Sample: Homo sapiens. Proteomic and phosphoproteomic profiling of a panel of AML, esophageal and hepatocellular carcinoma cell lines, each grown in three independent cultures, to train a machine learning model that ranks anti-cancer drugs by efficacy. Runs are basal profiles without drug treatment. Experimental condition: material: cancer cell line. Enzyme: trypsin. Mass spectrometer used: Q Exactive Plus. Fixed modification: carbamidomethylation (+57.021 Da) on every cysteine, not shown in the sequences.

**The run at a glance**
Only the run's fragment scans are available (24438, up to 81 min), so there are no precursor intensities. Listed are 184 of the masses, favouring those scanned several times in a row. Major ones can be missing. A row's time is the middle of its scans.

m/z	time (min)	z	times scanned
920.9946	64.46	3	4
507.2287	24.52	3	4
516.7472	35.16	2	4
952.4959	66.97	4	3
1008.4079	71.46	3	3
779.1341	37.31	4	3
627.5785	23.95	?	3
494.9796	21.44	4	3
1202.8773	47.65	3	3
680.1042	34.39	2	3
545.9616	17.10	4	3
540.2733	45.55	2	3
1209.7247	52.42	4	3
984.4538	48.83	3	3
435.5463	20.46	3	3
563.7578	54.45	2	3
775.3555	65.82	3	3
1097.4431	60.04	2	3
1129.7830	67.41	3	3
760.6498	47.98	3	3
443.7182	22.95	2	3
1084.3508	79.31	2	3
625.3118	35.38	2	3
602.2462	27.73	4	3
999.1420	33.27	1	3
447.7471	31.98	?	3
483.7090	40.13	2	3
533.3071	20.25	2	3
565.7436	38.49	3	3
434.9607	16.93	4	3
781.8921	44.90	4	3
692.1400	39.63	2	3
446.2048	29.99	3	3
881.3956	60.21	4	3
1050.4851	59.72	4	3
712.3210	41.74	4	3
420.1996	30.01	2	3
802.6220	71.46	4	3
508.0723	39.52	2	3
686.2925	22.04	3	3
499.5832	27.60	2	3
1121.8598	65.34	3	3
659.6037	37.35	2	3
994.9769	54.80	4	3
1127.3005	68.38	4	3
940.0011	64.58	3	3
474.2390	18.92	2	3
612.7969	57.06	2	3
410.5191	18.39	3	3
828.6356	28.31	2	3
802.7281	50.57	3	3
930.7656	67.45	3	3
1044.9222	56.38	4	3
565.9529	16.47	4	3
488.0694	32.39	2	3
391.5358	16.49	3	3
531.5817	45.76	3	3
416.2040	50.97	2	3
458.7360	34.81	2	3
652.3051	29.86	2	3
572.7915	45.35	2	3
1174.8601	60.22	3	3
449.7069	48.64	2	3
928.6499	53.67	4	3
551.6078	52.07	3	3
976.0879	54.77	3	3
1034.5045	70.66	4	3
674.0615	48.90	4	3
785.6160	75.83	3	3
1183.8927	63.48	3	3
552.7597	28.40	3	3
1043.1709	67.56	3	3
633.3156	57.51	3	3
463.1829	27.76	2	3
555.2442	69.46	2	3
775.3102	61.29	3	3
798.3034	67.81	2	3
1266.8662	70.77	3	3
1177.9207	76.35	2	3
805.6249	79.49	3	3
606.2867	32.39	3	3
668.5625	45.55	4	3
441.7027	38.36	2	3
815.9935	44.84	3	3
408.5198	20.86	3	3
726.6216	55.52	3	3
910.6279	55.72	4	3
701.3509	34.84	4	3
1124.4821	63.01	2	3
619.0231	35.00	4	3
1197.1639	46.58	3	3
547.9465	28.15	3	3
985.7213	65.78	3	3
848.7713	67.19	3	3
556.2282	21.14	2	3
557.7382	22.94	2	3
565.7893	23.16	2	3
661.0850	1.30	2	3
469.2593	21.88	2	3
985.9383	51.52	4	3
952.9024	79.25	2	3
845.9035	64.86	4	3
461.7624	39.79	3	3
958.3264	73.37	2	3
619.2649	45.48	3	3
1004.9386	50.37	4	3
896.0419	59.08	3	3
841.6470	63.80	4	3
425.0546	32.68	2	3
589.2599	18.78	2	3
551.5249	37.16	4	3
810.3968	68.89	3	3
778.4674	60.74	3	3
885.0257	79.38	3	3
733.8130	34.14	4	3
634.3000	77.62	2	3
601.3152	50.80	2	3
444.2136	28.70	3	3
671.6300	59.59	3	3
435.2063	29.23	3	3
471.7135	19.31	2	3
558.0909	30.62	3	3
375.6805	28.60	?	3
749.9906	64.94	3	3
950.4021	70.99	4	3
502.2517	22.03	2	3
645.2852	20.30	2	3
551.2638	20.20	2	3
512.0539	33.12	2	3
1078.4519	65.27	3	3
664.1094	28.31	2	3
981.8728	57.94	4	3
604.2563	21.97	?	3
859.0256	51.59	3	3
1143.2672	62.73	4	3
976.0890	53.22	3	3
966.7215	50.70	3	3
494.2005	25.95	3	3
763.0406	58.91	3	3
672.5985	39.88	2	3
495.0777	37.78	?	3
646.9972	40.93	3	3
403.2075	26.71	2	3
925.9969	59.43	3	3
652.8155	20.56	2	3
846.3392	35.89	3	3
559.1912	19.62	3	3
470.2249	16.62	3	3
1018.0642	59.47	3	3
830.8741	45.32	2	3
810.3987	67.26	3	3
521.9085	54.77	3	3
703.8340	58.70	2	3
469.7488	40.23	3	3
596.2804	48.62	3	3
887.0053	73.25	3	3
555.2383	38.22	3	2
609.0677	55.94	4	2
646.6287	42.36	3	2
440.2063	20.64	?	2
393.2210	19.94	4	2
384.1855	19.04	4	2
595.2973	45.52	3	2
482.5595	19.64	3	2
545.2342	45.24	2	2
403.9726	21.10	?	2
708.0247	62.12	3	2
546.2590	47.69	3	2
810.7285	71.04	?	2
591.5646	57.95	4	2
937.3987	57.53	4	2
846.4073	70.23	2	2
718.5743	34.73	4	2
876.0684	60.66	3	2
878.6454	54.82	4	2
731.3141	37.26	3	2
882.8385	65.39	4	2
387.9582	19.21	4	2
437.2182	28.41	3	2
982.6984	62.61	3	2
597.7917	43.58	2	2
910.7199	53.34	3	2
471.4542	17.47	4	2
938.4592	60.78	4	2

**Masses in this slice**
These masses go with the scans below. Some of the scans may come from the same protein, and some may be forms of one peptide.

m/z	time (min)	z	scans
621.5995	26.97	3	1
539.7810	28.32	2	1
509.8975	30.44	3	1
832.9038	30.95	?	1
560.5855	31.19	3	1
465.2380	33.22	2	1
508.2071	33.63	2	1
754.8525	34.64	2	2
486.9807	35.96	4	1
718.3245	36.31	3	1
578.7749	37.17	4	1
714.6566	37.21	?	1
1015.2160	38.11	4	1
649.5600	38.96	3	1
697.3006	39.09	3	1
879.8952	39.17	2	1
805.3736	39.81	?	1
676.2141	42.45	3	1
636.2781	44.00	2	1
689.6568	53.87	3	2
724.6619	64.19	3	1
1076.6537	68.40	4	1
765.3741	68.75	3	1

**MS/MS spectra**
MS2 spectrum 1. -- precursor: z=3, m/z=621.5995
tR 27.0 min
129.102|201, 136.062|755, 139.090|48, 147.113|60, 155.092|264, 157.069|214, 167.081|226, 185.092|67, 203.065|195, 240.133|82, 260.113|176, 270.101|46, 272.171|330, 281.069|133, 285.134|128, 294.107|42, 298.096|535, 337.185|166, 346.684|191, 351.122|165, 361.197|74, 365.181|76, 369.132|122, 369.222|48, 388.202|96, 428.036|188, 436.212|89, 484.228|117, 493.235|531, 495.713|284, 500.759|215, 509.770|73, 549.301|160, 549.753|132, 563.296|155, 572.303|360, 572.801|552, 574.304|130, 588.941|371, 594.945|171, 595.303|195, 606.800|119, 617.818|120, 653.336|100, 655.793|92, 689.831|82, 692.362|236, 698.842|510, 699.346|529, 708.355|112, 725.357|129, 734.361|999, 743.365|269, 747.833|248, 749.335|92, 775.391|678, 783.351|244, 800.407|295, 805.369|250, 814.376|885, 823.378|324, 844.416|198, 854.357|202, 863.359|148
Ion assignments: 436.212 y4, 549.301 y5 +L, 775.391 y7 +PE, 388.202 y7++, 549.753 y9++ +RS(+79.97), 655.793 y11++ +PD, 747.833 y13++ +PS, 783.351 y14++ +A, 863.359 y15++ +C, 298.096 b2 +HC, 369.132 b3 +A, 844.416 y8-H3PO4, 500.759 y9-H3PO4++, 606.800 y11-H3PO4++, 698.842 y13-H3PO4++, 734.361 y14-H3PO4++, 814.376 y15-H3PO4++, 854.357 y15-H2O++, 351.122 b3-H2O, 495.713 b9-H3PO4++, 270.101 a2, 588.941 precursor-H3PO4+++, 167.081 internal PS-H2O, 185.092 internal PS, 699.346 y13-H3PO4++ M+1
Best candidate: HCAPSPDRS(+79.97)PELSSSR 0.99

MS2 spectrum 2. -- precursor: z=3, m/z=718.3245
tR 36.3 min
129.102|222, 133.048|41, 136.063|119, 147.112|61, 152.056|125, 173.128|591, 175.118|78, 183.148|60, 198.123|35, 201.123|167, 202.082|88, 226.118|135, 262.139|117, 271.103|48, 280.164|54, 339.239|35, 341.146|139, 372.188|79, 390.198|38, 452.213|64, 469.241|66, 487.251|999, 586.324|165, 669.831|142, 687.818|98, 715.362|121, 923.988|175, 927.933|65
Ion assignments: 147.112 y1 +K, 262.139 y2 +D, 390.198 y3 +Q, 487.251 y4 +P, 586.324 y5 +V, 715.362 y6 +E, 687.818 y12++, 201.123 b2 +SL, 129.102 y1-H2O, 372.188 y3-H2O, 469.241 y4-H2O, 927.933 y17-H3PO4++, 173.128 a2, 198.123 internal PQ-CO, 202.082 internal SN, 226.118 internal PQ, 339.239 internal PIK, 341.146 internal PQD
Best candidate: SLSNS(+79.97)PIKGADCQEVPQDK 0.80; SLS(+79.97)NSPIKGADCQEVPQDK 0.10
The doubt is over which residue is modified.

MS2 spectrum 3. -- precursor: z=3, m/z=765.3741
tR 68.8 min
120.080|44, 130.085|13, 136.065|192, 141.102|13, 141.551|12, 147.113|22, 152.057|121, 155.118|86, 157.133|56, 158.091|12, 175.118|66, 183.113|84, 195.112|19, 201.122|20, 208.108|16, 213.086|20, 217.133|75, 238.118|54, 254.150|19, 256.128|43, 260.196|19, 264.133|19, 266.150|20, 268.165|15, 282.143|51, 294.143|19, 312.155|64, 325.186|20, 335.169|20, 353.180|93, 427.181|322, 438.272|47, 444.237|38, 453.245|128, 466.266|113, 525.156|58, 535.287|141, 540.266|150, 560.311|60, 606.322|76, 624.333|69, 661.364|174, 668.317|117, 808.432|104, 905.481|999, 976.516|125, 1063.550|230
Ion assignments: 175.118 y1 +R, 560.311 y5, 661.364 y6 +T, 808.432 y7 +F, 905.481 y8 +P, 453.245 y8++, 976.516 y9 +A, 1063.550 y10 +S, 624.333 y12++ +AL, 525.156 b4, 158.091 y1-NH3, 444.237 y8-H2O++, 183.113 b2-H3PO4, 312.155 b3-H3PO4, 427.181 b4-H3PO4, 540.266 b5-H3PO4, 668.317 b6-H3PO4, 195.112 internal PP, 201.122 internal LS, 238.118 internal PSA-H2O, 256.128 internal PSA, 264.133 internal PPS-H2O, 282.143 internal PPS, 353.180 internal PPSA, 466.266 internal PPSAL, 120.080 immonium F
Best candidate: S(+79.97)IEDLQPPSALSAPFTNSLAR 0.98

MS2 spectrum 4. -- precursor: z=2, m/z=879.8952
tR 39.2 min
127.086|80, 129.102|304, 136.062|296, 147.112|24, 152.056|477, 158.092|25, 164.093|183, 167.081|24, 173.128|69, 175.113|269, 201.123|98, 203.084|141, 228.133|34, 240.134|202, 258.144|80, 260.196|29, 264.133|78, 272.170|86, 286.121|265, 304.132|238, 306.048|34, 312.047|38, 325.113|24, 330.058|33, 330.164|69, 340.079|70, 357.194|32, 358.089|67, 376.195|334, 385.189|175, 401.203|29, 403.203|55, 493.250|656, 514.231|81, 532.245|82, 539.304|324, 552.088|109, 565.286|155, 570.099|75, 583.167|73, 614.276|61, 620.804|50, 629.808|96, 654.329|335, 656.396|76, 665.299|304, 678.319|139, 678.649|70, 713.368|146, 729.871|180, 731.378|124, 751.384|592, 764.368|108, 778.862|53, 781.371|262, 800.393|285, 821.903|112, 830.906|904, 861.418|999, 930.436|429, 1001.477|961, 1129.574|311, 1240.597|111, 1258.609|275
Ion assignments: 493.250 y4, 665.299 y6 +GD, 764.368 y7 +V, 861.418 y8 +P, 614.276 y11++ +KAS(+79.97), 778.862 y14++ +TVE, 203.084 b2 +AM, 304.132 b3 +T, 403.203 b4 +V, 532.245 b5 +E, 731.378 b7 +KA, 158.092 y1-NH3, 930.436 y9-H3PO4, 1001.477 y10-H3PO4, 1129.574 y11-H3PO4, 565.286 y11-H3PO4++, 1258.609 y12-H3PO4, 629.808 y12-H3PO4++, 729.871 y14-H3PO4++, 286.121 b3-H2O, 385.189 b4-H2O, 514.231 b5-H2O, 713.368 b7-H2O, 800.393 b8-H3PO4, 830.906 precursor-H3PO4++, 173.128 internal TV-CO, 201.123 internal TV, 240.134 internal EK-H2O, 258.144 internal EK, 330.164 internal TVE
Best candidate: AMTVEKAS(+79.97)PVGDGNFR 0.99

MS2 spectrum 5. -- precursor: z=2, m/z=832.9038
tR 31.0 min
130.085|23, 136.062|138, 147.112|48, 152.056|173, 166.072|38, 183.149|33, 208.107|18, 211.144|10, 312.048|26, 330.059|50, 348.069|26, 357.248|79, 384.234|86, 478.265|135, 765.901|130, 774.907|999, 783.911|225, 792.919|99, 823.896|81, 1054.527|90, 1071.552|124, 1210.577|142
Ion assignments: 147.112 y1 +K, 357.248 y3 +PI, 384.234 b3 +RIN, 1054.527 b11, 130.085 y1-NH3, 1210.577 b13-H3PO4, 783.911 precursor-H3PO4++, 823.896 precursor-H2O++
Best candidate: RINPPSSGGTSSS(+79.97)PIK 0.80; RINPPSSGGTSS(+79.97)SPIK 0.10
The doubt is over which residue is modified.

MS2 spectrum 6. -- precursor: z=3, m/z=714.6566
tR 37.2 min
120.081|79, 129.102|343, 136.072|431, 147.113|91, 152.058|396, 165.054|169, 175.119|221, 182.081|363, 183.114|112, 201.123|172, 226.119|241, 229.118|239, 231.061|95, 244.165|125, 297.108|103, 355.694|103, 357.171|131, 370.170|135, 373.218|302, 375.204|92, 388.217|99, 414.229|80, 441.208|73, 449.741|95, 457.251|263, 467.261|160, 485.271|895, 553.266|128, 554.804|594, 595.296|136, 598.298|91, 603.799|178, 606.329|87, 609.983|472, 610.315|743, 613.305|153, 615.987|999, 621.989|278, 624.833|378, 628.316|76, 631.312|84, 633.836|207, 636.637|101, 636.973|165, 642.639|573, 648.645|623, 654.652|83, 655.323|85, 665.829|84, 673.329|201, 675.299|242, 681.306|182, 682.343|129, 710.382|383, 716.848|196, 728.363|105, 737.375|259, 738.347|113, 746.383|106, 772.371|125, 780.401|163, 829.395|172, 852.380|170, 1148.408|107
Ion assignments: 147.113 y1 +K, 388.217 y4 +PSG, 485.271 y5 +P, 710.382 y7 +PQ, 355.694 y7++, 229.118 b2 +LD, 129.102 y1-H2O, 467.261 y5-H2O, 673.329 y13-H3PO4++, 716.848 y14-H3PO4++, 829.395 y16-H3PO4++, 201.123 a2
Best candidate: LDTGPQSLS(+79.97)GKST(+79.97)PQPPSGK 0.40; LDTGPQSLS(+79.97)GKS(+79.97)TPQPPSGK 0.20; LDTGPQSLSGKS(+79.97)T(+79.97)PQPPSGK 0.20; LDTGPQS(+79.97)LSGKST(+79.97)PQPPSGK 0.05
The doubt is over which residue is modified.

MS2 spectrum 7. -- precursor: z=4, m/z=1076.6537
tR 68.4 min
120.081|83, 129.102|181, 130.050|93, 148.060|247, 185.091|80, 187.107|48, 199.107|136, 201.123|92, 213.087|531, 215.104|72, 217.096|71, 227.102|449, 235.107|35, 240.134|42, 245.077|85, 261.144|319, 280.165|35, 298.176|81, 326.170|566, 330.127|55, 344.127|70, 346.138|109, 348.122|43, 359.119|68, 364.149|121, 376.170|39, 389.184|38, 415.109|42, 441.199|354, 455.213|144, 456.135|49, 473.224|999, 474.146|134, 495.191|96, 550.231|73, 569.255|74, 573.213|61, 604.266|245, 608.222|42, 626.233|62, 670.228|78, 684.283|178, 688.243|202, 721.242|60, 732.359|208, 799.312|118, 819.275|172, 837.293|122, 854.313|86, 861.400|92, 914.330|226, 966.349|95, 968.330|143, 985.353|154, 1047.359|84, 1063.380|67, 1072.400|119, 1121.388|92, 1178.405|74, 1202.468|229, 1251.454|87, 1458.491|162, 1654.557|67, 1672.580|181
Ion assignments: 148.060 y1 +E, 261.144 y2 +L, 376.170 y3 +D, 473.224 y4 +P, 604.266 y5 +M, 732.359 y6 +K, 861.400 y7 +E, 1251.454 y22++, 235.107 b2 +FS, 364.149 b3 +E, 495.191 b4 +M, 626.233 b5 +M, 854.313 b7 +NN, 130.050 y1-H2O, 455.213 y4-H2O, 1202.468 y22-H3PO4++, 217.096 b2-H2O, 346.138 b3-H2O, 608.222 b5-H2O, 837.293 b7-NH3, 326.170 internal DLP, 330.127 internal DVD, 344.127 internal MPD, 348.122 internal SEM, 359.119 internal GGDE, 389.184 internal EKM, 441.199 internal PEVD, 569.255 internal PEVDGA, 120.081 immonium F
Best candidate: FSEMMNNM(+15.99)GGDEDVDLPEVDGADDDSQDS(+79.97)DDEKMPDLE as its M+1 isotope 0.60; FSEMMNNM(+15.99)GGDEDVDLPEVDGADDDS(+79.97)QDSDDEKMPDLE as its M+1 isotope 0.30
The doubt is over which residue is modified.

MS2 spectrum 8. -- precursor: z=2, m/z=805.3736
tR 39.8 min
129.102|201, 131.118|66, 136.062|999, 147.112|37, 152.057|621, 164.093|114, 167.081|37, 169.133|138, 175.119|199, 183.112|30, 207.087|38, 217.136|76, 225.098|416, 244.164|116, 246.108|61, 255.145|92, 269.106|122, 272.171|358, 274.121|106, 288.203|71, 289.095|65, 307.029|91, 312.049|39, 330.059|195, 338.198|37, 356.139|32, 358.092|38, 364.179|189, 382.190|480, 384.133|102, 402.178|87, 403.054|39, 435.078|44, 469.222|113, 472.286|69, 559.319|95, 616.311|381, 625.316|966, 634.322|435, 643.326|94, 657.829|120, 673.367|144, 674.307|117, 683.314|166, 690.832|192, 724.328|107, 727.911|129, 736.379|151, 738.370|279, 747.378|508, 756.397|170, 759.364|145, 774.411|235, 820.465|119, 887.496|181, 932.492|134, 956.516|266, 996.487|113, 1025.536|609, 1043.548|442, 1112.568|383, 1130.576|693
Ion assignments: 175.119 y1 +R, 272.171 y2 +P, 472.286 y4 +SI, 559.319 y5 +S, 673.367 y6 +N, 774.411 y7 +T, 887.496 y8 +L, 683.314 y12++, 382.190 b3 +LMH, 469.222 b4 +S, 255.145 y2-NH3, 956.516 y9-H3PO4, 1043.548 y10-H3PO4, 1130.576 y11-H3PO4, 634.322 y12-H3PO4++, 674.307 y12-H2O++, 364.179 b3-H2O, 738.370 b7-H3PO4, 217.136 a2, 356.139 internal MHS
Best candidate: LMHSSS(+79.97)LTNSSIPR 0.90; LMHSS(+79.97)SLTNSSIPR 0.05
The doubt is over which residue is modified.

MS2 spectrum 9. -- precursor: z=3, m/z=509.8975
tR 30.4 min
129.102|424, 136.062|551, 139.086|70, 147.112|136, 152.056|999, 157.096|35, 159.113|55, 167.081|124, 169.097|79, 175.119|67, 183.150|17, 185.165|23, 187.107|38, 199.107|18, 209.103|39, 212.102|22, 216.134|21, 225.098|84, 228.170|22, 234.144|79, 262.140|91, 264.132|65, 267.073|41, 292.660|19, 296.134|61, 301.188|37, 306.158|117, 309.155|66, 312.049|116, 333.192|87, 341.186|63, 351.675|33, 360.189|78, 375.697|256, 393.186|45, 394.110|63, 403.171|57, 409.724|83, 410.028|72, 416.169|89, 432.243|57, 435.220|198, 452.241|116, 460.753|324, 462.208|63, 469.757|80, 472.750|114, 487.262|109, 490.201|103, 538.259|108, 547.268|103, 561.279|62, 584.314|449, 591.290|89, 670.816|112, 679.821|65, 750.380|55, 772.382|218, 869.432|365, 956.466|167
Ion assignments: 147.112 y1 +K, 262.140 y2 +D, 432.243 y4 +GL, 772.382 y7 +PEN, 869.432 y8 +P, 435.220 y8++, 956.466 y9 +S, 547.268 y10++ +H, 267.073 b2 +VS(+79.97), 129.102 y1-H2O, 538.259 y10-H2O++, 169.097 b2-H3PO4, 561.279 b6-H3PO4, 296.134 internal AHS, 393.186 internal PAHS
Best candidate: VS(+79.97)PAHSPPENGLDK 0.98

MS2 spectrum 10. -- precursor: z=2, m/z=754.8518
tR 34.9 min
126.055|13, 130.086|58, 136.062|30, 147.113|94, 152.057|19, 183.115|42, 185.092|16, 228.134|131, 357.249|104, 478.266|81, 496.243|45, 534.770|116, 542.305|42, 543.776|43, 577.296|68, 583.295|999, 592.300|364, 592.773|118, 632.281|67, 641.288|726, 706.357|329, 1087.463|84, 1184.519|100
Ion assignments: 147.113 y1 +K, 357.249 y3 +PI, 1087.463 y11, 1184.519 y12 +P, 641.288 y13++ +P, 228.134 b2 +IN, 130.086 y1-NH3, 543.776 y12-H3PO4++, 592.300 y13-H3PO4++, 632.281 y13-H2O++, 185.092 internal PS
Best candidate: INPPSSGGTSSS(+79.97)PIK 0.35; INPPSS(+79.97)GGTSSSPIK 0.10; INPPS(+79.97)SGGTSSSPIK 0.10; INPPSSGGTS(+79.97)SSPIK 0.10
The doubt is over which residue is modified.

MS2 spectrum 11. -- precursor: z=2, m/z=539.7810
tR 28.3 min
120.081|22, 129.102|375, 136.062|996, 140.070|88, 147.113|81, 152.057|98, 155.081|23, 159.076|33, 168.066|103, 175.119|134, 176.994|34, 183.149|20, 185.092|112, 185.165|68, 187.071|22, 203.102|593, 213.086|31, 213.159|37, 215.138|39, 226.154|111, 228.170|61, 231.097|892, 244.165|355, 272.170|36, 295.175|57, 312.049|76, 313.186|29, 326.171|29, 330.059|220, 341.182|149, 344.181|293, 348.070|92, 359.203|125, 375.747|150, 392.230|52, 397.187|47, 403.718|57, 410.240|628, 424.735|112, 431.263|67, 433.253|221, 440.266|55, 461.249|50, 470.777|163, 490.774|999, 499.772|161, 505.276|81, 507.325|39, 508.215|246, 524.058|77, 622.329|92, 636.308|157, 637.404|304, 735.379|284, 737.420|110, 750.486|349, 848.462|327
Ion assignments: 147.113 y1 +K, 244.165 y2 +P, 508.215 y4 +PS(+79.97), 636.308 y5 +K, 735.379 y6 +V, 848.462 y7 +I, 424.735 y7++, 231.097 b2 +TE, 344.181 b3 +I, 129.102 y1-H2O, 226.154 y2-H2O, 313.186 y3-H3PO4, 410.240 y4-H3PO4, 637.404 y6-H3PO4, 750.486 y7-H3PO4, 375.747 y7-H3PO4++, 440.266 y8-H3PO4++, 213.086 b2-H2O, 326.171 b3-H2O, 737.420 b7-H3PO4, 203.102 a2, 185.165 internal IV-CO, 213.159 internal IV, 228.170 internal VK
Best candidate: TEIVKPS(+79.97)PK 0.99

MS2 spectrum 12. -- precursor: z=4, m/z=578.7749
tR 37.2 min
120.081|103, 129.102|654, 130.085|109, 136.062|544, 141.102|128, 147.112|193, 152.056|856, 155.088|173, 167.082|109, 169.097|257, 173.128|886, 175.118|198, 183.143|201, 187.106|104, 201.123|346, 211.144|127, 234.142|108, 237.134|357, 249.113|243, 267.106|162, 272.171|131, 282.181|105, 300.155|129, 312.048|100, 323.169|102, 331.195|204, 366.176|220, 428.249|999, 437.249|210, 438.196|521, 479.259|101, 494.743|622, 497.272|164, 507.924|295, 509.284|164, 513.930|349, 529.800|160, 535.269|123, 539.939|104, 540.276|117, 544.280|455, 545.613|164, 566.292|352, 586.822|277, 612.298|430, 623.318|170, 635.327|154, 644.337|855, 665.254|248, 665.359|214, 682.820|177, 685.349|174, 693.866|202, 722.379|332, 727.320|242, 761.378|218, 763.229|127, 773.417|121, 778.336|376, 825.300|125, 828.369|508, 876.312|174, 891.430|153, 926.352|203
Ion assignments: 147.112 y1 +K, 234.142 y2 +S, 331.195 y3 +P, 428.249 y4 +P, 825.300 y7 +DDS(+79.97), 926.352 y8 +T, 201.123 b2 +SL, 437.249 b4 +VH, 566.292 b5 +E, 665.359 b6 +V, 722.379 b7 +G, 586.822 b11++, 644.337 b12++ +D, 693.866 b13++ +V, 129.102 y1-H2O, 130.085 y1-NH3, 497.272 y5-H3PO4, 612.298 y6-H3PO4, 727.320 y7-H3PO4, 828.369 y8-H3PO4, 682.820 y13-H3PO4++, 282.181 b3-H2O, 635.327 b12-H2O++, 685.349 b13-NH3++, 173.128 a2, 237.134 internal VH, 267.106 internal HE, 323.169 internal PPQ, 366.176 internal VHE, 438.196 internal PPQD, 479.259 internal LVHE
Best candidate: SLVHEVGKPPQDVTDDS(+79.97)PPSK 0.99

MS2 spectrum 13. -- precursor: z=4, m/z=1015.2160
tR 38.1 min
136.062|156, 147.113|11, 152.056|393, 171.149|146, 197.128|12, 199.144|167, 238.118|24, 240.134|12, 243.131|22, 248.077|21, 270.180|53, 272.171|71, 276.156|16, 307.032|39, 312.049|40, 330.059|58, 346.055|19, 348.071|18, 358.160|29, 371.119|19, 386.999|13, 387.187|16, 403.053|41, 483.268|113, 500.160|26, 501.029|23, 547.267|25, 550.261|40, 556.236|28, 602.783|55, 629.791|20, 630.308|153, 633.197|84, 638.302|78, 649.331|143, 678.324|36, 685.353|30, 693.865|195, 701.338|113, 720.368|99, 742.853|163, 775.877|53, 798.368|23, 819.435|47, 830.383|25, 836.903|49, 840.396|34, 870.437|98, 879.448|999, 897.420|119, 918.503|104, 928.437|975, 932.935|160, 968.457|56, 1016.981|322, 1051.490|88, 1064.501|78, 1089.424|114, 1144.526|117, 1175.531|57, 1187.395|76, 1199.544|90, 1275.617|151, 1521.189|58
Ion assignments: 147.113 y1 +K, 276.156 y2 +E, 630.308 y5 +PQE, 701.338 y6 +A, 830.383 y7 +E, 1064.501 y9 +HP, 775.877 y14++, 840.396 y15++ +E, 897.420 y16++ +N, 932.935 y17++ +A, 968.457 y18++ +A, 1016.981 y19++ +P, 678.324 y19+++, 199.144 b2 +VV, 270.180 b3 +A, 819.435 b8, 918.503 b9 +V, 387.187 y3-H2O, 1175.531 y10-NH3, 1051.490 y20-H3PO4++, 1144.526 y22-H3PO4++, 171.149 a2, 240.134 internal PAA, 550.261 internal PVESH, 556.236 internal PESNQ, 649.331 internal PVESHV
Best candidate: VVAPVESHVPESNQAQGES(+79.97)PAANEGTTVQHPEAPQEEK 0.90

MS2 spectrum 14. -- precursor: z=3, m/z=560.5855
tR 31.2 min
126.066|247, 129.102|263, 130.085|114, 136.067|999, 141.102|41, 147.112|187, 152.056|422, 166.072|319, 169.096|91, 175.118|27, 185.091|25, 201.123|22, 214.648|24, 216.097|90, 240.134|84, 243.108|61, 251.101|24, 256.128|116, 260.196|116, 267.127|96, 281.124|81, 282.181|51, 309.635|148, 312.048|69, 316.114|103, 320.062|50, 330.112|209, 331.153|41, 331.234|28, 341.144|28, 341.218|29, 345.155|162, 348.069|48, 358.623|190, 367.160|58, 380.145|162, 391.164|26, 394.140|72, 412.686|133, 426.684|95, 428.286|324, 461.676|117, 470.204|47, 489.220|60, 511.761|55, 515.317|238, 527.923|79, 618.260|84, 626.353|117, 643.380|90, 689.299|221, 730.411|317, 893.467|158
Ion assignments: 147.112 y1 +K, 260.196 y2 +I, 331.234 y3 +A, 428.286 y4 +P, 214.648 y4++, 515.317 y5 +S, 643.380 y6 +Q, 730.411 y7 +S, 893.467 y8 +Y, 240.134 b2 +(-17.03)-QK, 330.112 b5++ +S(+79.97)DH, 358.623 b6++ +G, 394.140 b7++ +A, 129.102 y1-H2O, 130.085 y1-NH3, 626.353 y6-NH3, 281.124 b5-H3PO4++, 618.260 b6-H3PO4, 309.635 b6-H3PO4++, 689.299 b7-H3PO4, 345.155 b7-H3PO4++, 426.684 b8-H3PO4++, 470.204 b9-H3PO4++, 527.923 precursor-H3PO4+++, 141.102 internal PA-CO, 169.096 internal PA, 185.091 internal SP, 216.097 internal SQ, 251.101 internal YS, 256.128 internal SPA, 282.181 internal PAI
Best candidate: (-17.03)-QKS(+79.97)DHGAYSQSPAIK 0.99

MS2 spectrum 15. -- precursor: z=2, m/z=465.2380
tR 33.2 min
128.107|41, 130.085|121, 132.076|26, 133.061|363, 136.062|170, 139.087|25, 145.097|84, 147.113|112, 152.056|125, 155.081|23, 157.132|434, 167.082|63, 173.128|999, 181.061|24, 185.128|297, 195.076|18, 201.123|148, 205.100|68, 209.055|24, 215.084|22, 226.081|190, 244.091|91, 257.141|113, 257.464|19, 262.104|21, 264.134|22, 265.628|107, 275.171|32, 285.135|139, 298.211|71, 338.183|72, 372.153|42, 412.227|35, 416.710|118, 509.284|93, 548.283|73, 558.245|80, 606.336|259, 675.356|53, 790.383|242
Ion assignments: 133.061 y1 +N, 262.104 y2 +E, 185.128 b2 +AI, 298.211 b3 +L, 244.091 y2-H2O, 372.153 y3-H2O, 157.132 a2
Best candidate: AILQNQEN 0.90

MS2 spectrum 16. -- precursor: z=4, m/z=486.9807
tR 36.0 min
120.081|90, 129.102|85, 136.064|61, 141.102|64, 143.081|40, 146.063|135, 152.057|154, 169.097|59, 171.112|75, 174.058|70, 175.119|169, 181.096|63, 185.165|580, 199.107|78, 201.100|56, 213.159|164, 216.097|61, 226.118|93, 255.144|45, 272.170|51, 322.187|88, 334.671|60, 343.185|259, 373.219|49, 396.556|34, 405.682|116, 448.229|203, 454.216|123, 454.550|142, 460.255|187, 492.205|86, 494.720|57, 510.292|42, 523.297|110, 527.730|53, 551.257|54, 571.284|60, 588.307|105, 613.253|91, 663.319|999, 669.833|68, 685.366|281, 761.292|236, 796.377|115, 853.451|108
Ion assignments: 175.119 y1 +R, 272.170 y2 +P, 373.219 y3 +T, 460.255 y4 +S, 588.307 y5 +Q, 685.366 y6 +P, 343.185 y6++, 853.451 y8 +PA, 255.144 y2-NH3, 571.284 y5-NH3, 334.671 y6-NH3++, 796.377 b8-H3PO4
Best candidate: SDKS(+79.97)PDLAPTPAPQSTPR 0.60; S(+79.97)DKSPDLAPTPAPQSTPR 0.15; SDKSPDLAPT(+79.97)PAPQSTPR 0.15
The doubt is over which residue is modified.

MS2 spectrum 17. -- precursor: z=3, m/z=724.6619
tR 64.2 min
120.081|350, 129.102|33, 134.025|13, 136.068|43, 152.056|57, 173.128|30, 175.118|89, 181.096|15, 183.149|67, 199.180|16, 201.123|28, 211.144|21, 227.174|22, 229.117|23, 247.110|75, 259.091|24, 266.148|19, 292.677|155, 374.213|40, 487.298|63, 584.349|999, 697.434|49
Ion assignments: 175.118 y1 +R, 374.213 y3 +AQ, 487.298 y4 +L, 584.349 y5 +P, 292.677 y5++, 697.434 y6 +I, 227.174 b2 +LL, 199.180 a2, 173.128 internal LS-CO, 183.149 internal IP-CO, 201.123 internal LS, 211.144 internal IP, 259.091 internal EE, 120.081 immonium F
Best candidate: LLSSES(+79.97)EDEEEFIPLAQR 0.30; LLS(+79.97)SESEDEEEFIPLAQR 0.30; LLSS(+79.97)ESEDEEEFIPLAQR 0.30
The doubt is over which residue is modified.

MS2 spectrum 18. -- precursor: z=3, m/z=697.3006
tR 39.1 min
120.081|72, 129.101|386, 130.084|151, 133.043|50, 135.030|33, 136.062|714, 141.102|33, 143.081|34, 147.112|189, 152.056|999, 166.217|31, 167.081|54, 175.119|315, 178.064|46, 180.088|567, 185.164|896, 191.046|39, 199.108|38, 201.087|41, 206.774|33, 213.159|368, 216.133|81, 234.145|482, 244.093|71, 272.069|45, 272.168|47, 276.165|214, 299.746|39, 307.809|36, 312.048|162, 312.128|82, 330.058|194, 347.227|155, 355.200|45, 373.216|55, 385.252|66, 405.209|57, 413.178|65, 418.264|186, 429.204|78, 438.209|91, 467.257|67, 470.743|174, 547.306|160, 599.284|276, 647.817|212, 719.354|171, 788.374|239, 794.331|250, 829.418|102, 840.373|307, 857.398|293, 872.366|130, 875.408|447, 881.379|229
Ion assignments: 147.112 y1 +K, 234.145 y2 +S, 347.227 y3 +L, 418.264 y4 +A, 547.306 y5 +E, 719.354 y7 +GD, 213.159 b2 +VL, 829.418 b8, 129.101 y1-H2O, 130.084 y1-NH3, 216.133 y2-H2O, 788.374 y8-H3PO4, 875.408 y9-H3PO4, 438.209 y9-H3PO4++, 185.164 a2, 312.128 internal SSH, 413.178 internal SSHT, 120.081 immonium F, 133.043 immonium C(cam)
Best candidate: VLSSHTGFCQSS(+79.97)GDEALSK 0.90; VLSSHTGFCQS(+79.97)SGDEALSK 0.10
The doubt is over which residue is modified.

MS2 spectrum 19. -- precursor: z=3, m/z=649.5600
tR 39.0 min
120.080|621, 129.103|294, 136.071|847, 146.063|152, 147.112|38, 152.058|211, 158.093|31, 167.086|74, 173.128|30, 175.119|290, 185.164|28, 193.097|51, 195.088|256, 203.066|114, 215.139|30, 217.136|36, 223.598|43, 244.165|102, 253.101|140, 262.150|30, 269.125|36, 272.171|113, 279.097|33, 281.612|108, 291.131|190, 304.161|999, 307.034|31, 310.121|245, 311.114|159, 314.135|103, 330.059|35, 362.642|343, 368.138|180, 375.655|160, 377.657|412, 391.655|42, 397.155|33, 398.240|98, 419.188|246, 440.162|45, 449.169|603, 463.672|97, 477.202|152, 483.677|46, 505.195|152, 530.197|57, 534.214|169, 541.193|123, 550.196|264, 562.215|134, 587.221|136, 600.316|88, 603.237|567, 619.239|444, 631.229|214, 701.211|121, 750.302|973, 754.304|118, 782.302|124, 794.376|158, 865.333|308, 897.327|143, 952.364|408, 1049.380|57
Ion assignments: 175.119 y1 +R, 304.161 y2 +E, 419.188 y3 +D, 534.214 y4 +D, 701.211 y5 +S(+79.97), 311.114 b2 +(+42.01)-MH, 368.138 b3 +G, 505.195 b4 +H, 253.101 b4++, 562.215 b5 +G, 281.612 b5++, 619.239 b6 +G, 310.121 b6++, 782.302 b7 +Y, 391.655 b7++, 897.327 b8 +D, 449.169 b8++, 550.196 b10++ +SD, 158.093 y1-NH3, 603.237 y5-H3PO4, 750.302 y6-H3PO4, 375.655 y6-H3PO4++, 865.333 y7-H3PO4, 952.364 y8-H3PO4, 440.162 b8-H2O++, 483.677 b9-H2O++, 541.193 b10-H2O++, 146.063 a1, 477.202 a4, 754.304 a7, 195.088 internal HG, 203.066 internal DS, 279.097 internal YD, 120.080 immonium F
Best candidate: (+42.01)-MHGHGGYDSDFS(+79.97)DDER 0.99

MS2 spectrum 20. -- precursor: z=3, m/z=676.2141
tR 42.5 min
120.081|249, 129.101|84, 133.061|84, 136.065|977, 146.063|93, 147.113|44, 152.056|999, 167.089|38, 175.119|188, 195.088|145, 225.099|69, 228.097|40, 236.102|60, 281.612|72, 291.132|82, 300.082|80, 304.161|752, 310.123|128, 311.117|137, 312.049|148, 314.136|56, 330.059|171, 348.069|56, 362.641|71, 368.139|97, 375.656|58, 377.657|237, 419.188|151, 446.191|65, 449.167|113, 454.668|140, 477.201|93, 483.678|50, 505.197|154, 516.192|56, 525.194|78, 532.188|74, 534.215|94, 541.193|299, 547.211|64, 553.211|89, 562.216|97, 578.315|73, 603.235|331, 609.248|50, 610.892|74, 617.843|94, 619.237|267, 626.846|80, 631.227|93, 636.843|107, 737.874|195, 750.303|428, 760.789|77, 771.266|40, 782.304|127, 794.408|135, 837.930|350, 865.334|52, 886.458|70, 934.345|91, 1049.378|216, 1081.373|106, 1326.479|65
Compared with scan 19, this peptide measures about 79.96 Da heavier. Recurring here: scan 19's b6, b6++, b7, b8++, y1, y2, y3 and y4.
Ion assignments: 175.119 y1 +R, 304.161 y2 +E, 419.188 y3 +D, 534.215 y4 +D, 311.117 b2 +(+42.01)-MH, 368.139 b3 +G, 505.197 b4 +H, 562.216 b5 +G, 281.612 b5++, 619.237 b6 +G, 310.123 b6++, 782.304 b7 +Y, 449.167 b8++ +D, 603.235 y5-H3PO4, 750.303 y6-H3PO4, 375.656 y6-H3PO4++, 865.334 y7-H3PO4, 483.678 b9-H3PO4++, 1081.373 b10-H3PO4, 541.193 b10-H3PO4++, 146.063 a1, 477.201 a4, 195.088 internal HG, 120.081 immonium F
Best candidate: (+42.01)-MHGHGGYDS(+79.97)DFS(+79.97)DDER 0.99

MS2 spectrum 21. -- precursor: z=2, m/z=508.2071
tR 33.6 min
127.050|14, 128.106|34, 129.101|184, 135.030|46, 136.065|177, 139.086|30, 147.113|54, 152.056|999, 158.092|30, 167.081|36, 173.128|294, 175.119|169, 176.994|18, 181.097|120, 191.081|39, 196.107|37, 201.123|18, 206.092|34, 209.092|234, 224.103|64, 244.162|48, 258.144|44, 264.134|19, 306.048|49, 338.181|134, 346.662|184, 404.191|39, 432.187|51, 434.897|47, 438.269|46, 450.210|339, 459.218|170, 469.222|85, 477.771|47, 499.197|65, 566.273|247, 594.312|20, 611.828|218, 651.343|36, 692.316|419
Ion assignments: 175.119 y1 +R, 338.181 y2 +Y, 469.222 y3 +M, 566.273 y4 +P, 158.092 y1-NH3, 692.316 y6-H3PO4, 346.662 y6-H3PO4++, 209.092 b2-NH3, 459.218 precursor-H3PO4++, 499.197 precursor-H2O++
Best candidate: QPGS(+79.97)PMYR 0.99

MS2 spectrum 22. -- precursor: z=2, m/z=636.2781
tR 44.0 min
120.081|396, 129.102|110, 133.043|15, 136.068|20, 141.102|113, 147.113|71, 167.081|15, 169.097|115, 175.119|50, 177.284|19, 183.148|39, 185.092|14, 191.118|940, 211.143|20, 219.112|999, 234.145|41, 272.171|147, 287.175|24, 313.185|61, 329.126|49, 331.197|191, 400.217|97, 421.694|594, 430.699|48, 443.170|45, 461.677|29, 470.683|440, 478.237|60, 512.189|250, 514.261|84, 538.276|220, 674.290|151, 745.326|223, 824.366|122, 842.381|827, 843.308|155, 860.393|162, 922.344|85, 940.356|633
Ion assignments: 147.113 y1 +K, 234.145 y2 +S, 331.197 y3 +P, 843.308 y7, 940.356 y8 +P, 470.683 y8++, 219.112 b2 +AF, 129.102 y1-H2O, 313.185 y3-H2O, 400.217 y4-H3PO4, 514.261 y5-H3PO4, 674.290 y6-H3PO4, 745.326 y7-H3PO4, 842.381 y8-H3PO4, 922.344 y8-H2O, 421.694 y8-H3PO4++, 461.677 y8-H2O++, 478.237 y9-H3PO4++, 191.118 a2, 141.102 internal PA-CO, 167.081 internal PS-H2O, 169.097 internal PA, 183.148 internal LP-CO, 185.092 internal PS, 211.143 internal LP, 329.126 internal PAC, 443.170 internal PACN, 120.081 immonium F, 133.043 immonium C(cam)
Best candidate: AFLPACNS(+79.97)PSK 0.99

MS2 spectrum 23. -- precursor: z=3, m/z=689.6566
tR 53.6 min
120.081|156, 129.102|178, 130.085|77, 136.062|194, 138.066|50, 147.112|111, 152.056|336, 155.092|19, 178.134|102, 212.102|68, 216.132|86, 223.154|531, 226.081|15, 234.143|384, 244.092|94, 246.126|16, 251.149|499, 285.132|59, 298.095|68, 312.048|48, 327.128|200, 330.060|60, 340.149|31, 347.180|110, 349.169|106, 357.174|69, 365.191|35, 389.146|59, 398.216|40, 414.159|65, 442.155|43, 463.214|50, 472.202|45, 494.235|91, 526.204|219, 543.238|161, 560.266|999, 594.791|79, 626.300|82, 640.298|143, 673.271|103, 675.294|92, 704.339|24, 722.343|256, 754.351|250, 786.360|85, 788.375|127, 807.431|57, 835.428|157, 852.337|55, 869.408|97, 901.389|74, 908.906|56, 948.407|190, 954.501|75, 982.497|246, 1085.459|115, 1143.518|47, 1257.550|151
Ion assignments: 147.112 y1 +K, 234.143 y2 +S, 349.169 y3 +D, 463.214 y4 +N, 560.266 y5 +P, 675.294 y6 +D, 788.375 y7 +I, 948.407 y8 +C, 1085.459 y9 +H, 543.238 y9++, 908.906 y15++, 251.149 b2 +HL, 365.191 b3 +N, 494.235 b4 +E, 722.343 b6 +ID, 835.428 b7 +L, 982.497 b8 +F, 640.298 b10++ +HC, 754.351 b12++ +ID, 129.102 y1-H2O, 130.085 y1-NH3, 216.132 y2-H2O, 347.180 b3-H2O, 704.339 b6-H2O, 223.154 a2, 807.431 a7, 954.501 a8, 212.102 internal PN, 226.081 internal NE-H2O, 244.092 internal NE, 285.132 internal FH, 298.095 internal HC, 327.128 internal DPN, 357.174 internal LNE, 389.146 internal CID, 398.216 internal LFH, 414.159 internal PNDS, 442.155 internal DPND, 472.202 internal NEID, 526.204 internal HCID, 120.081 immonium F
Best candidate: HLNEIDLFHCIDPNDSK 0.99

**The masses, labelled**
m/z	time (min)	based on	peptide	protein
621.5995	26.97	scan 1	HCAPSPDRS(+79.97)PELSSSR	RBM15
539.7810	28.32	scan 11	TEIVKPS(+79.97)PK	RBBP6
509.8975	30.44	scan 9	VS(+79.97)PAHSPPENGLDK	TLE3
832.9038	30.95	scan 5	RINPPSSGGTSSS(+79.97)PIK (site uncertain)	POU2F1
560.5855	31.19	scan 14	(-17.03)-QKS(+79.97)DHGAYSQSPAIK	DCAF1
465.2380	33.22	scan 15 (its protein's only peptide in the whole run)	AILQNQEN	APOBEC3G (rests on one peptide)
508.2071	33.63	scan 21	QPGS(+79.97)PMYR	USP36
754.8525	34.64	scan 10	INPPSSGGTSSS(+79.97)PIK (only a guess)	POU2F1, if the peptide is right
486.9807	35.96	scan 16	SDKS(+79.97)PDLAPTPAPQSTPR (site uncertain)	EIF2A
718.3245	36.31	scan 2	SLSNS(+79.97)PIKGADCQEVPQDK (site uncertain)	ATRX
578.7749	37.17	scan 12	SLVHEVGKPPQDVTDDS(+79.97)PPSK	SPEN
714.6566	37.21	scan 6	LDTGPQSLS(+79.97)GKST(+79.97)PQPPSGK (site uncertain)	GTF2F1
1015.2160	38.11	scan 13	VVAPVESHVPESNQAQGES(+79.97)PAANEGTTVQHPEAPQEEK	SPEN
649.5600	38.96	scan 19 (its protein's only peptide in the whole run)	(+42.01)-MHGHGGYDSDFS(+79.97)DDER	FRA10AC1 (rests on one peptide)
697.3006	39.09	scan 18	VLSSHTGFCQSS(+79.97)GDEALSK (site uncertain)	ATRX
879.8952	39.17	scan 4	AMTVEKAS(+79.97)PVGDGNFR	C2CD5
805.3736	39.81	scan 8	LMHSSS(+79.97)LTNSSIPR (site uncertain)	PDE4D (or a close relative)
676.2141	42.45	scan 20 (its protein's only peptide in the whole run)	(+42.01)-MHGHGGYDS(+79.97)DFS(+79.97)DDER	FRA10AC1 (rests on one peptide)
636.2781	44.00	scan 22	AFLPACNS(+79.97)PSK	C2CD5
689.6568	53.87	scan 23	HLNEIDLFHCIDPNDSK	PTGES3
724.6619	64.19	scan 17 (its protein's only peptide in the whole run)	LLSSES(+79.97)EDEEEFIPLAQR (site uncertain)	EME1 (rests on one peptide)
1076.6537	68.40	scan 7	FSEMMNNM(+15.99)GGDEDVDLPEVDGADDDSQDS(+79.97)DDEKMPDLE as its M+1 isotope (site uncertain)	PTGES3
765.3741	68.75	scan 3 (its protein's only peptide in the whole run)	S(+79.97)IEDLQPPSALSAPFTNSLAR	FMNL3 (rests on one peptide)

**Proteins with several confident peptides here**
- Scans 2 and 18: 2 peptides of Transcriptional regulator ATRX (ATRX, P46100). These scans cover residues 594-612 and 1234-1252 of its 2492 residues.
- Scans 4 and 22: 2 peptides of C2 domain-containing protein 5 (C2CD5, Q86YS7). These scans cover residues 253-263 and 845-860 of its 1000 residues.
- Scans 7 and 23: 2 peptides of Prostaglandin E synthase 3 (PTGES3, Q15185). These scans cover residues 49-65 and 123-160 of its 160 residues.
- Scans 12 and 13: 2 peptides of Msx2-interacting protein (SPEN, Q96T58). These scans cover residues 1206-1226 and 2348-2385 of its 3664 residues.